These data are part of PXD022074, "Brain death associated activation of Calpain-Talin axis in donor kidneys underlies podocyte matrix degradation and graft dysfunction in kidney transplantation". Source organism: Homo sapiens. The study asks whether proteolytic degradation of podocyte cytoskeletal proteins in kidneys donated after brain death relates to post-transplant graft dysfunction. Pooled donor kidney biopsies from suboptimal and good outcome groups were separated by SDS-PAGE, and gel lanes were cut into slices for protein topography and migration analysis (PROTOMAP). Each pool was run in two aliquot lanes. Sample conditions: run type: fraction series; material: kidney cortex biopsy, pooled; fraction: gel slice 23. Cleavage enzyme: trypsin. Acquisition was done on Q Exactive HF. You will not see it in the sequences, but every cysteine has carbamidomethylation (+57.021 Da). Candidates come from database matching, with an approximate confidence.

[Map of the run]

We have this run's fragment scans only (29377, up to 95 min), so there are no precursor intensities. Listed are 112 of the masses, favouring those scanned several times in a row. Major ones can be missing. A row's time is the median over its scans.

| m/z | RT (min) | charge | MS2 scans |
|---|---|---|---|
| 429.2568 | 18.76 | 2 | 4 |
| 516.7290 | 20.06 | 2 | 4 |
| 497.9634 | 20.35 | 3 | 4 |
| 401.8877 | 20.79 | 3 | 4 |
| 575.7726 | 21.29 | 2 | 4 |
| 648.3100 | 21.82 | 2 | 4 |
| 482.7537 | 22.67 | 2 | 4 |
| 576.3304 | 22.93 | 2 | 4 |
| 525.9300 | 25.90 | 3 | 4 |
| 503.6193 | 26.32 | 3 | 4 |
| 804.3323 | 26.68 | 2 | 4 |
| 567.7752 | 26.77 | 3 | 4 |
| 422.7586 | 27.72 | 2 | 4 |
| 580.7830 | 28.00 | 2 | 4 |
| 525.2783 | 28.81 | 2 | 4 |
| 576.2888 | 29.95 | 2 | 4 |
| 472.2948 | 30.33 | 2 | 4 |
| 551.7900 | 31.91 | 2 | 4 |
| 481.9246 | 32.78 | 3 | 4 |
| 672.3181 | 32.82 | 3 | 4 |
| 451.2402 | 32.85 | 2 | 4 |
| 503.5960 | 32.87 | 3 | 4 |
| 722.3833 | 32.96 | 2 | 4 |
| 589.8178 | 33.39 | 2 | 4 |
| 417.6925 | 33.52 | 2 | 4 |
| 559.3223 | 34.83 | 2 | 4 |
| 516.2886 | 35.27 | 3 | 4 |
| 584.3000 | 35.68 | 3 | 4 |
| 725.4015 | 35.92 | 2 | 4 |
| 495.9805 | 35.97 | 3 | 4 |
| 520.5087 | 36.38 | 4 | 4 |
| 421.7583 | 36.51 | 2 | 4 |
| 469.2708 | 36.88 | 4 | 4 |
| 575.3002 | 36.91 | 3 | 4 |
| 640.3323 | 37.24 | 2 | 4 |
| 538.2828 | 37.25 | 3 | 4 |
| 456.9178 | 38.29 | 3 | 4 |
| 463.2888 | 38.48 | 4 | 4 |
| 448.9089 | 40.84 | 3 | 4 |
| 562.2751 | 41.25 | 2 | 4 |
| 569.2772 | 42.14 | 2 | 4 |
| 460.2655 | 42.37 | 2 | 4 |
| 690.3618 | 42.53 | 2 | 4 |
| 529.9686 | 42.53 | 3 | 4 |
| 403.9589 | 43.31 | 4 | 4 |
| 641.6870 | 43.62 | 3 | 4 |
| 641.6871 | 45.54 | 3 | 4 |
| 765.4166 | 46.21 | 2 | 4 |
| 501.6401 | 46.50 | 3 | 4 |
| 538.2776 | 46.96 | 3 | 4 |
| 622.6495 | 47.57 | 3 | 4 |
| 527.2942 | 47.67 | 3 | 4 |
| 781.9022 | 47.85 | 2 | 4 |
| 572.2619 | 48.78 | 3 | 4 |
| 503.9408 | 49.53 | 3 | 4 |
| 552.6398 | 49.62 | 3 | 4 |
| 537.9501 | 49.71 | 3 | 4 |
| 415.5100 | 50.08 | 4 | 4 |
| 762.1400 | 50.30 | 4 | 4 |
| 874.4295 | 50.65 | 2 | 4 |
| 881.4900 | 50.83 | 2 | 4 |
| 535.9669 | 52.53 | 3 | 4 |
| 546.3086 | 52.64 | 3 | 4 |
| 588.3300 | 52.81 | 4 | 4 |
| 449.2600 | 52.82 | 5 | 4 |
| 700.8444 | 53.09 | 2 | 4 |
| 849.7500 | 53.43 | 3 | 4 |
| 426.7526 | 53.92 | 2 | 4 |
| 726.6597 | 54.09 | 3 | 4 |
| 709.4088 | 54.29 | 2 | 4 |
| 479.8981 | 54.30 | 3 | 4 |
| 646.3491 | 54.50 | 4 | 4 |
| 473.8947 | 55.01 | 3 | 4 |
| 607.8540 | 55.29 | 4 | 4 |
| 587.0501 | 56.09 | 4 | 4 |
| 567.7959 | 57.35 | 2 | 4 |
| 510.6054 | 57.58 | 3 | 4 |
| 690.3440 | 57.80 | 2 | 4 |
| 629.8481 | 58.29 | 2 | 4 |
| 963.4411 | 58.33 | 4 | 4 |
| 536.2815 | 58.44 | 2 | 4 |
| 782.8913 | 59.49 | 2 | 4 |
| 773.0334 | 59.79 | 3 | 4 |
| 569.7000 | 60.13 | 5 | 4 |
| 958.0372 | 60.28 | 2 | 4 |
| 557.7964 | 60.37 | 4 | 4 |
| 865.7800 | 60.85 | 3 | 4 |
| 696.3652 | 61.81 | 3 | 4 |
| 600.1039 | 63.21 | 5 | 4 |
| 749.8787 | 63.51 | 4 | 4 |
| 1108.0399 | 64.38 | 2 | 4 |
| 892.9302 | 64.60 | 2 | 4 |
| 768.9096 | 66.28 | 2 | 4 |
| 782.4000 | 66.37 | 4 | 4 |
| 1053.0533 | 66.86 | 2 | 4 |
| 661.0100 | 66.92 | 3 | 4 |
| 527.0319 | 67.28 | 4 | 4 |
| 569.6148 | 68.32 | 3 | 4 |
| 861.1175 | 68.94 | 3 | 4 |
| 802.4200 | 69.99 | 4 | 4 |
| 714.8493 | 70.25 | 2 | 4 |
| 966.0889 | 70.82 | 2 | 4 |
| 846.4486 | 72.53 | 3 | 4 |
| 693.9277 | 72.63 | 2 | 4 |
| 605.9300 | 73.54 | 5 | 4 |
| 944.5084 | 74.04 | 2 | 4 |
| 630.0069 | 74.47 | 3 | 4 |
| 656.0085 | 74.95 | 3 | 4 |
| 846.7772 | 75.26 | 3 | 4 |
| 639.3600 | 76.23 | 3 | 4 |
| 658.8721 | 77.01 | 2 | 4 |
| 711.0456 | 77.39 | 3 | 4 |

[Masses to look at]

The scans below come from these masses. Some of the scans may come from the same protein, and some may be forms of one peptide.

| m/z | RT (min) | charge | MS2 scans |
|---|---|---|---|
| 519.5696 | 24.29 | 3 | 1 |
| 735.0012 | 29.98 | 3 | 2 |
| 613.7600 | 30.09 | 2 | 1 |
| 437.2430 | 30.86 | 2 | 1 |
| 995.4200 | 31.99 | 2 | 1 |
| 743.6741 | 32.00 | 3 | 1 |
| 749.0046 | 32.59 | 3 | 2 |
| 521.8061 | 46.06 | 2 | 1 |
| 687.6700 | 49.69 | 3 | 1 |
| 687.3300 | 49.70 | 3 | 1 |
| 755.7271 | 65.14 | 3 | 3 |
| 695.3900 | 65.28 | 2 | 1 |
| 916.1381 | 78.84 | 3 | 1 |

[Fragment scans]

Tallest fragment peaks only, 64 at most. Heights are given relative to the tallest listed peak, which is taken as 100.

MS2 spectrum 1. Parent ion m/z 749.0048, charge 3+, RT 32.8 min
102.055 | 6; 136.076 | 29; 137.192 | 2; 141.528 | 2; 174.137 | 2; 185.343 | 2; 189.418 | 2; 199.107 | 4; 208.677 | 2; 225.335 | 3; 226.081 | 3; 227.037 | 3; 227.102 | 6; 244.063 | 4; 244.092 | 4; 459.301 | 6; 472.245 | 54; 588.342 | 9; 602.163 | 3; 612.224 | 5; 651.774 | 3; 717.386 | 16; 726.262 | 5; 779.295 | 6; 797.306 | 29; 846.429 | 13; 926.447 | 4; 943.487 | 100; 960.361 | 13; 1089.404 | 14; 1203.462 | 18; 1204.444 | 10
Fragment annotation: 102.055 [a1], 136.076 [Imm-Y], 199.107 [PE-CO internal], 226.081 [EN-H2O internal], 227.102 [PE internal], 244.092 [EN internal], 459.301 [y4], 472.245 [y8++], 588.342 [y5], 612.224 [b5], 651.774 [b11++], 717.386 [y6], 726.262 [b6], 779.295 [b7-H2O], 797.306 [b7], 846.429 [y7], 926.447 [y8-NH3], 943.487 [y8], 960.361 [b8], 1089.404 [b9], 1203.462 [b10]
Sequence: (+42.01)-SSEHENAYENVPEEEGKVR, fairly high, 85%
Source protein: PDZK1-interacting protein 1 (PDZK1IP1, Q13113)

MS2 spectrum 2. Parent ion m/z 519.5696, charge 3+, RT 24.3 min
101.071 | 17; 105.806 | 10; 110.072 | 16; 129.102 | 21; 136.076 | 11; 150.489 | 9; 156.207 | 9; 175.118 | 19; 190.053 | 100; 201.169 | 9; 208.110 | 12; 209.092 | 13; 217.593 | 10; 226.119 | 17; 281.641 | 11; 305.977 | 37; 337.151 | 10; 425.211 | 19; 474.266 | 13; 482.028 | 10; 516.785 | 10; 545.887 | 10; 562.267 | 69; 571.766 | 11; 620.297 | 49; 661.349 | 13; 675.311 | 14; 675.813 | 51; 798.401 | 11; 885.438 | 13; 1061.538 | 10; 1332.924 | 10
Fragment annotation: 101.071 [Imm-Q], 110.072 [Imm-H], 136.076 [Imm-Y], 175.118 [y1], 190.053 [b1], 226.119 [QP internal], 281.641 [y4++], 425.211 [y3], 562.267 [y4], 571.766 [y9++], 620.297 [y10++], 661.349 [y5], 675.311 [y11-H2O++], 675.813 [y11-NH3++], 798.401 [y6], 885.438 [y7]
Sequence: (+42.01)-M(+15.99)QPQESHVHYSR, high, 99%
Source protein: Small integral membrane protein 1 (SMIM1, B2RUZ4)

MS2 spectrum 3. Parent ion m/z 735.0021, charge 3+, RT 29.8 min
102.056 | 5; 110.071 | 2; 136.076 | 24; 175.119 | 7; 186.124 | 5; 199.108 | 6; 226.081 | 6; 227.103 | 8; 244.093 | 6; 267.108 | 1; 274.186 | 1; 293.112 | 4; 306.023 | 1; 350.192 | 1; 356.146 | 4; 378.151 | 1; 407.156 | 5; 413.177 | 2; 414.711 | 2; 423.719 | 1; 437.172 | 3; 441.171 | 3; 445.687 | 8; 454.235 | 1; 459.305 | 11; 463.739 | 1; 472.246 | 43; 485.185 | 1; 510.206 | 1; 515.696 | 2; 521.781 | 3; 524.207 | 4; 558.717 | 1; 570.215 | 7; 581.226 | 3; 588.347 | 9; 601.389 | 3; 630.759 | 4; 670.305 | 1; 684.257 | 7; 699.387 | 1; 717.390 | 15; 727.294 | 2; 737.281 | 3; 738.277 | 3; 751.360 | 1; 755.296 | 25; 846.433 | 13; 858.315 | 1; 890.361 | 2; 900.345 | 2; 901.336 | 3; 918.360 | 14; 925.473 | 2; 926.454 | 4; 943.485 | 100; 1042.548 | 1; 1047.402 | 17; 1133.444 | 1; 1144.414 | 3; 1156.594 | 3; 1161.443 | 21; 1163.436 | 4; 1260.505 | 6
Against scan 1, this peptide measures about 42.01 Da lighter. The peaks in common include that scan's y4, y5, y6, y7, y8 and y8++. Shifted by that mass: scan 1's b5 to 570.215, b6 to 684.257, b7 to 755.296, b8 to 918.360, b9 to 1047.402.
Fragment annotation: 102.056 [Imm-E], 110.071 [Imm-H], 136.076 [Imm-Y], 175.119 [y1], 186.124 [GK internal], 199.108 [PE-CO internal], 226.081 [EN-H2O internal], 227.103 [PE internal], 244.093 [EN internal], 267.108 [EH internal], 274.186 [y2], 293.112 [YE internal], 350.192 [y6-H2O++], 356.146 [PEE internal], 378.151 [b7++], 407.156 [YEN internal], 413.177 [a4], 414.711 [y7-H2O++], 423.719 [y7++], 441.171 [b4], 459.305 [y4], 472.246 [y8++], 485.185 [PEEE internal], 515.696 [b9-NH3++], 521.781 [y9++], 524.207 [b9++], 570.215 [b5], 581.226 [b10++], 588.347 [y5], 630.759 [b11++], 670.305 [PEEEGK internal], 684.257 [b6], 717.390 [y6], 737.281 [b7-H2O], 755.296 [b7], 846.433 [y7], 890.361 [a8], 900.345 [b8-H2O], 901.336 [b8-NH3], 918.360 [b8], 925.473 [y8-H2O], 926.454 [y8-NH3], 943.485 [y8], 1042.548 [y9], 1047.402 [b9], 1133.444 [a10], 1144.414 [b10-NH3], 1156.594 [y10], 1161.443 [b10], 1260.505 [b11]
Sequence: SSEHENAYENVPEEEGKVR, high, 99%
Source protein: PDZK1-interacting protein 1 (PDZK1IP1, Q13113)

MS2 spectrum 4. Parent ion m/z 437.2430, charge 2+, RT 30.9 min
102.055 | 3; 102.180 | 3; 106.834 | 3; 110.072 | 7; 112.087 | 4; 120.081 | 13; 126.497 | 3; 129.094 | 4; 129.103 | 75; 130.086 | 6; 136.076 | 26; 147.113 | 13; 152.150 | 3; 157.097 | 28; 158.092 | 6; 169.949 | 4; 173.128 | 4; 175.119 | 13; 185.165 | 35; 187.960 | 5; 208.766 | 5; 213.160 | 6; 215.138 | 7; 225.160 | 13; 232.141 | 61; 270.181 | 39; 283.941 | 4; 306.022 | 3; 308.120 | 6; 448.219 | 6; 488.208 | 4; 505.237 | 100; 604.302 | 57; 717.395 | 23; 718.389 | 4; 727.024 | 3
Fragment annotation: 112.087 [Imm-R-NH3], 129.103 [a2], 157.097 [b2], 158.092 [y1-NH3], 175.119 [y1], 185.165 [VL-CO internal], 213.160 [VL internal], 232.141 [y2], 270.181 [b3], 448.219 [y4], 488.208 [y5-NH3], 505.237 [y5], 604.302 [y6], 717.395 [y7]
Sequence: GVLVGTDGR, high, 99%
Source protein: PDZK1-interacting protein 1 (PDZK1IP1, Q13113)

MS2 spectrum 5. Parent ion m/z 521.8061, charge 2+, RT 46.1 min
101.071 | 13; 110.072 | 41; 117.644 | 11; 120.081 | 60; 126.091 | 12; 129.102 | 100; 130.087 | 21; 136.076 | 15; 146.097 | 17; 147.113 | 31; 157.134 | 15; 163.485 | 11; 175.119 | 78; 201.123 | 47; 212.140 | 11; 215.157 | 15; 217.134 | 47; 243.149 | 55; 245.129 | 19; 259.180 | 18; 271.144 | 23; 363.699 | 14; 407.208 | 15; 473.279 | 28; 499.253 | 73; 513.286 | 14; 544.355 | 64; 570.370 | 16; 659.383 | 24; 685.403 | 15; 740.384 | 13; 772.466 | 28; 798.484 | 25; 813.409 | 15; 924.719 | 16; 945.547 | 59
Fragment annotation: no ion series assigned
Sequence: none found

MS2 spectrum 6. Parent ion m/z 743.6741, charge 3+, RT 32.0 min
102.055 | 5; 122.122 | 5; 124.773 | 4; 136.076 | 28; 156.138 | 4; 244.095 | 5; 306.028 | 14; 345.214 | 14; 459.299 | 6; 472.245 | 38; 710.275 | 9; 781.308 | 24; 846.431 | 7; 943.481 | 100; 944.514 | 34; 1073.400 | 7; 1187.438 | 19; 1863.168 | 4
Fragment annotation: 102.055 [Imm-E], 136.076 [Imm-Y], 459.299 [y4], 472.245 [y8++], 710.275 [b6], 781.308 [b7], 846.431 [y7], 943.481 [y8], 1073.400 [b9], 1187.438 [b10]
Sequence: (+26.02)-SSEHENAYENVPEEEGKVR, very low, 35%
Source protein: PDZK1-interacting protein 1 (PDZK1IP1, Q13113), if the peptide is right

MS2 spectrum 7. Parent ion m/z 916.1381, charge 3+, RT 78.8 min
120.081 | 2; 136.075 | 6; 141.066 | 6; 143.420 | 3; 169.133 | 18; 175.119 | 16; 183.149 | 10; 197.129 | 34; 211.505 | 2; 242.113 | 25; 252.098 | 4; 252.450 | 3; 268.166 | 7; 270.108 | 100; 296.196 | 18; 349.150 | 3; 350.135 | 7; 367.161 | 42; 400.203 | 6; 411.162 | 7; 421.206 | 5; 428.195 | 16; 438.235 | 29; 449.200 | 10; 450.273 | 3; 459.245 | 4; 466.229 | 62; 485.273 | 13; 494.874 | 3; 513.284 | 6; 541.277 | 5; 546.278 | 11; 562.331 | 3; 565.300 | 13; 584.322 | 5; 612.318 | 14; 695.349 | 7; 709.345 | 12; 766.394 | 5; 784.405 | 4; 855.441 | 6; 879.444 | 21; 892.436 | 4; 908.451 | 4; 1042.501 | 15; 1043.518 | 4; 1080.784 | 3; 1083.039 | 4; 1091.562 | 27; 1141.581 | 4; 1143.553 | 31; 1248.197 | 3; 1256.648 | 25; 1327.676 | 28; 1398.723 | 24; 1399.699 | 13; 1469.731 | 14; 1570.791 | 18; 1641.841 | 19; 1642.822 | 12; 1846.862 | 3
Fragment annotation: 120.081 [Imm-F], 136.075 [Imm-Y], 169.133 [PV-CO internal], 175.119 [y1], 197.129 [PV internal], 242.113 [a2], 252.098 [b2-H2O], 268.166 [PIG internal], 270.108 [b2], 296.196 [PVV internal], 349.150 [b3-H2O], 350.135 [b3-NH3], 367.161 [b3], 421.206 [GLYS internal], 428.195 [PIGC internal], 438.235 [a4], 449.200 [b4-NH3], 459.245 [y3], 466.229 [b4], 541.277 [PIGCL internal], 546.278 [y4], 565.300 [b5], 612.318 [PIGCLA internal], 709.345 [y5], 879.444 [y7], 1042.501 [y8], 1083.039 [y20-NH3++], 1091.562 [y20++], 1143.553 [y9], 1256.648 [y10], 1327.676 [y11], 1398.723 [y12], 1469.731 [y13], 1570.791 [y14], 1641.841 [y15]
Sequence: (+26.02)-ENPVVPIGCLATAAALTYGLYSFHR, fairly high, 90%
Source protein: HIG1 domain family member 2A, mitochondrial (HIGD2A, Q9BW72)

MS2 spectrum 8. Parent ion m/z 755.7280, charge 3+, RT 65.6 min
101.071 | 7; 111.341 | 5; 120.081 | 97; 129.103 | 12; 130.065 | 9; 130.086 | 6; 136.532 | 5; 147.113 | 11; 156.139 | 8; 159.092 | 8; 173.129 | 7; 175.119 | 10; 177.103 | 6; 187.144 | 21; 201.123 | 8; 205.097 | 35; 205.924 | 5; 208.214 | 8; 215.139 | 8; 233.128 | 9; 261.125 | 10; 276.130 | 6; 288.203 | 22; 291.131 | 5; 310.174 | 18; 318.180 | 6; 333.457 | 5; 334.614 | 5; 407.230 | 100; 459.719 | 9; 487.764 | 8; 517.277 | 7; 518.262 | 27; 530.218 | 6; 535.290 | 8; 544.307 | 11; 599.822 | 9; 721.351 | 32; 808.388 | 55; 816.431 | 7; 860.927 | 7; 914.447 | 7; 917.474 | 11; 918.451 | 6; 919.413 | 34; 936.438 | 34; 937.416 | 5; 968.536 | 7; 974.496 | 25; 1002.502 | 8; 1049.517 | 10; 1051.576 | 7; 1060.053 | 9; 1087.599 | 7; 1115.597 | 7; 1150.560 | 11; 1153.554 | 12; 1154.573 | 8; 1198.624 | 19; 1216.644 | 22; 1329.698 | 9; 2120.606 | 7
Fragment annotation: 101.071 [Imm-Q], 120.081 [Imm-F], 129.103 [y1-H2O], 130.086 [y1-NH3], 147.113 [y1], 159.092 [Imm-W], 177.103 [a2], 187.144 [LT-CO internal], 205.097 [b2], 215.139 [LT internal], 233.128 [PY-CO internal], 261.125 [PY internal], 310.174 [y2], 318.180 [b3], 407.230 [y3], 459.719 [y8-H2O++], 517.277 [y4-H2O], 518.262 [y4-NH3], 535.290 [y4], 599.822 [b10-H2O++], 721.351 [y6], 808.388 [y7], 816.431 [b7], 860.927 [y14++], 917.474 [y15++], 919.413 [y8-NH3], 936.438 [y8], 974.496 [y16++], 1002.502 [b8], 1049.517 [y9], 1087.599 [a9], 1115.597 [b9], 1150.560 [y10], 1198.624 [b10-H2O], 1216.644 [b10]
Sequence: FGLNIDRWLTIQSGEQPYK, high, 99%
Source protein: NADH dehydrogenase [ubiquinone] iron-sulfur protein 5 (NDUFS5, O43920)

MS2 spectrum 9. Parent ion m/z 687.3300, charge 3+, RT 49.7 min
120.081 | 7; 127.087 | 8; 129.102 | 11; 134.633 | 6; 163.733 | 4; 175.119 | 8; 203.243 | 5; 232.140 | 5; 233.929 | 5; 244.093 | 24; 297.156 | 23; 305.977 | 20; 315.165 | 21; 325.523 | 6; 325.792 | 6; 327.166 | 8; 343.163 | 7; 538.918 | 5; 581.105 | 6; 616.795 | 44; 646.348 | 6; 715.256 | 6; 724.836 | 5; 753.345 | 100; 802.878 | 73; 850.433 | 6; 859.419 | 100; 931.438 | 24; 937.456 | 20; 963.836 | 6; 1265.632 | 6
Fragment annotation: 120.081 [Imm-F], 175.119 [y1], 244.093 [b3], 315.165 [a4], 343.163 [b4], 616.795 [y11++], 724.836 [y13++], 753.345 [y14++], 802.878 [y15++], 859.419 [y16++], 937.456 [y18++]
Sequence: ADGVLVGTDGRYSSMAASFR, fairly high, 90%
Source protein: PDZK1-interacting protein 1 (PDZK1IP1, Q13113)

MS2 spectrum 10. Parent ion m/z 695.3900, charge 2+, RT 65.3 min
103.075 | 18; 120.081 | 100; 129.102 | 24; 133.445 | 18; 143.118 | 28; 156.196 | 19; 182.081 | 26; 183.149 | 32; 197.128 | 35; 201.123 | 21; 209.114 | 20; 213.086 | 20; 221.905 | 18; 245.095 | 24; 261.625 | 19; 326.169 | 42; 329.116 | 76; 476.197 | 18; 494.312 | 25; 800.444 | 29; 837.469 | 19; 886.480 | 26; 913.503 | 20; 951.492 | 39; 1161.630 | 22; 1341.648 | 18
Fragment annotation: no ion series assigned
Sequence: no confident match

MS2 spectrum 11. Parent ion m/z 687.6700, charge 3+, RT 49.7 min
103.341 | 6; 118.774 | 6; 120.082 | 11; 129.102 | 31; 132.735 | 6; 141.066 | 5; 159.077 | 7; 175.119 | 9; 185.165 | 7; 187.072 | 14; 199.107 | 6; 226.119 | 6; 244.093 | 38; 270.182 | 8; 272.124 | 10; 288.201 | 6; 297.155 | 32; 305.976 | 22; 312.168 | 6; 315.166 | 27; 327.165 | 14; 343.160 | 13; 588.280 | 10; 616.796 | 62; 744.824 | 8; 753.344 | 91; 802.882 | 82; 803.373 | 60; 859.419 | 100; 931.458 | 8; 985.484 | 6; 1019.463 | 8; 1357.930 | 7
Fragment annotation: 120.082 [Imm-F], 159.077 [a2], 175.119 [y1], 187.072 [b2], 244.093 [b3], 270.182 [GVL internal], 272.124 [DGV internal], 315.166 [a4], 343.160 [b4], 588.280 [y10++], 616.796 [y11++], 744.824 [y14-NH3++], 753.344 [y14++], 802.882 [y15++], 859.419 [y16++], 1019.463 [y9]
Sequence: ADGVLVGTDGRYSSMAASFR via the M+1 peak, fairly high, 90%
Source protein: PDZK1-interacting protein 1 (PDZK1IP1, Q13113)

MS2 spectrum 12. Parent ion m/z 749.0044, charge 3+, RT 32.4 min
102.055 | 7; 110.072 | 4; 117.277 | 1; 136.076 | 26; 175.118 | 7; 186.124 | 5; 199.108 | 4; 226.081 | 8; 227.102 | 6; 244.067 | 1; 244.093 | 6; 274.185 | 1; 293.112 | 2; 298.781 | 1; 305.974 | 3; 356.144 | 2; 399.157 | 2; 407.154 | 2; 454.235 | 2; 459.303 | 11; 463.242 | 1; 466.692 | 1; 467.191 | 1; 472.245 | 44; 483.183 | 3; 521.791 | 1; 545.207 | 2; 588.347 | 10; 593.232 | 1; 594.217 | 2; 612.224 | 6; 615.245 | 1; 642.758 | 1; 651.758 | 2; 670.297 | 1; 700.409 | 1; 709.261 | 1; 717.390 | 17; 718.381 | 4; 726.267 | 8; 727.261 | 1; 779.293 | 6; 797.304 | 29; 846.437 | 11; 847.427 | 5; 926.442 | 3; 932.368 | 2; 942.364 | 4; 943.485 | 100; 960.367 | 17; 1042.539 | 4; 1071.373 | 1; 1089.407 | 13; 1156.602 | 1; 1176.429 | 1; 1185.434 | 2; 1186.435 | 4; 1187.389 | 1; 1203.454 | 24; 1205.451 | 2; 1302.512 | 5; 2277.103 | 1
Same precursor as scan 1 and at about the same time. The peaks in common include that scan's b9, b10, y4, y5, y6, y7, y8 and y8++.
Fragment annotation: 102.055 [a1], 110.072 [Imm-H], 136.076 [Imm-Y], 175.118 [y1], 186.124 [GK internal], 199.108 [PE-CO internal], 226.081 [EN-H2O internal], 227.102 [PE internal], 244.093 [EN internal], 274.185 [y2], 293.112 [YE internal], 356.144 [PEE internal], 399.157 [b7++], 407.154 [YEN internal], 459.303 [y4], 463.242 [y8-H2O++], 472.245 [y8++], 483.183 [b4], 545.207 [b9++], 588.347 [y5], 593.232 [b10-H2O++], 594.217 [b5-H2O], 612.224 [b5], 642.758 [b11-H2O++], 651.758 [b11++], 717.390 [y6], 726.267 [b6], 779.293 [b7-H2O], 797.304 [b7], 846.437 [y7], 926.442 [y8-NH3], 932.368 [a8], 942.364 [b8-H2O], 943.485 [y8], 960.367 [b8], 1042.539 [y9], 1089.407 [b9], 1156.602 [y10], 1185.434 [b10-H2O], 1186.435 [b10-NH3], 1203.454 [b10], 1302.512 [b11]
Sequence: (+42.01)-SSEHENAYENVPEEEGKVR, fairly high, 85%
Source protein: PDZK1-interacting protein 1 (PDZK1IP1, Q13113)

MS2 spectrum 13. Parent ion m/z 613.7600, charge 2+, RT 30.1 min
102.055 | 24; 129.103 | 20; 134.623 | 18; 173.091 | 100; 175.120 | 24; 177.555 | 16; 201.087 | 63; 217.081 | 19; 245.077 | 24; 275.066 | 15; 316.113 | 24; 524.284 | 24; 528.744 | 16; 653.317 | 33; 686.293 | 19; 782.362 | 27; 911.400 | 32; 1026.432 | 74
Fragment annotation: 102.055 [Imm-E], 173.091 [a2], 175.120 [y1], 201.087 [b2], 217.081 [ED-CO internal], 245.077 [ED internal], 316.113 [b3], 524.284 [y4], 653.317 [y5], 782.362 [y6], 911.400 [y7], 1026.432 [y8]
Sequence: AEDEEETTFR, high, 99%
Source protein: Small integral membrane protein 24 (SMIM24, O75264)

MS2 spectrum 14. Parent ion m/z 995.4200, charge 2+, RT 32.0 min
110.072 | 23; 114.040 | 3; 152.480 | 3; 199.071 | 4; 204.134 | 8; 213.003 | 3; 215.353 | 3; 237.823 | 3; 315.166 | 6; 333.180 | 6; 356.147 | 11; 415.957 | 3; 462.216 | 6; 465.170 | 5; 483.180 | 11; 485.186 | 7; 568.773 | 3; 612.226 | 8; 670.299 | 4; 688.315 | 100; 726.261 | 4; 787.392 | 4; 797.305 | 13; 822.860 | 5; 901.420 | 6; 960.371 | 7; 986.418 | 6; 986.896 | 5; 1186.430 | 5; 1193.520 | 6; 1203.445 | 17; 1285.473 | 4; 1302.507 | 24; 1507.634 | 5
Relative to scan 12, the neutral mass is about 255.17 Da lighter. Recurring here: that scan's b4, b5, b6, b7, b8, b10 and b11. Moved by the same mass: that scan's y4 to 204.134 (y2 here), y5 to 333.180 (y3 here), y6 to 462.216 (y4 here), y8 to 688.315 (y6 here), y10 to 901.420 (y8 here).
Fragment annotation: 110.072 [Imm-H], 199.071 [b2-H2O], 204.134 [y2], 315.166 [y3-H2O], 333.180 [y3], 462.216 [y4], 465.170 [b4-H2O], 483.180 [b4], 485.186 [PEEE internal], 612.226 [b5], 670.299 [y6-H2O], 688.315 [y6], 726.261 [b6], 787.392 [y7], 797.305 [b7], 822.860 [y14++], 901.420 [y8], 960.371 [b8], 986.418 [prec-H2O++], 986.896 [prec-NH3++], 1186.430 [b10-NH3], 1193.520 [y10], 1203.445 [b10], 1285.473 [b11-NH3], 1302.507 [b11], 1507.634 [y13]
Sequence: (+42.01)-SSEHENAYENVPEEEGK, fairly high, 85%
Source protein: PDZK1-interacting protein 1 (PDZK1IP1, Q13113)

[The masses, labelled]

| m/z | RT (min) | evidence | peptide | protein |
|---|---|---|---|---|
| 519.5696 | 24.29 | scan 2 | (+42.01)-M(+15.99)QPQESHVHYSR | SMIM1 |
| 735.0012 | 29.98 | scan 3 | SSEHENAYENVPEEEGKVR | PDZK1IP1 |
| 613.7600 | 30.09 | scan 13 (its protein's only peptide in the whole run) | AEDEEETTFR | SMIM24 (rests on one peptide) |
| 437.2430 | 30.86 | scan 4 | GVLVGTDGR | PDZK1IP1 |
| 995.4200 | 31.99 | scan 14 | (+42.01)-SSEHENAYENVPEEEGK | PDZK1IP1 |
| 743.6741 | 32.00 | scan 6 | (+26.02)-SSEHENAYENVPEEEGKVR (only a guess) | PDZK1IP1, if the peptide is right |
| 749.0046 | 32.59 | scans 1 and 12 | (+42.01)-SSEHENAYENVPEEEGKVR | PDZK1IP1 |
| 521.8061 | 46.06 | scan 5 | unknown | - |
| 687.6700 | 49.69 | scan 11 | ADGVLVGTDGRYSSMAASFR via the M+1 peak | PDZK1IP1 |
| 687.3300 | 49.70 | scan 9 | ADGVLVGTDGRYSSMAASFR | PDZK1IP1 |
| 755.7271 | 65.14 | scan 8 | FGLNIDRWLTIQSGEQPYK | NDUFS5 |
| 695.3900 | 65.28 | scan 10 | unknown | - |
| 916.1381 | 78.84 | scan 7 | (+26.02)-ENPVVPIGCLATAAALTYGLYSFHR | HIGD2A |

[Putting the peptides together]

- Scans 1, 3, 4, 9, 11, 12 and 14: 4 peptides of PDZK1-interacting protein 1 (PDZK1IP1, Q13113). These scans cover residues 72-110 of its 114 residues. Scan 6 may belong here too.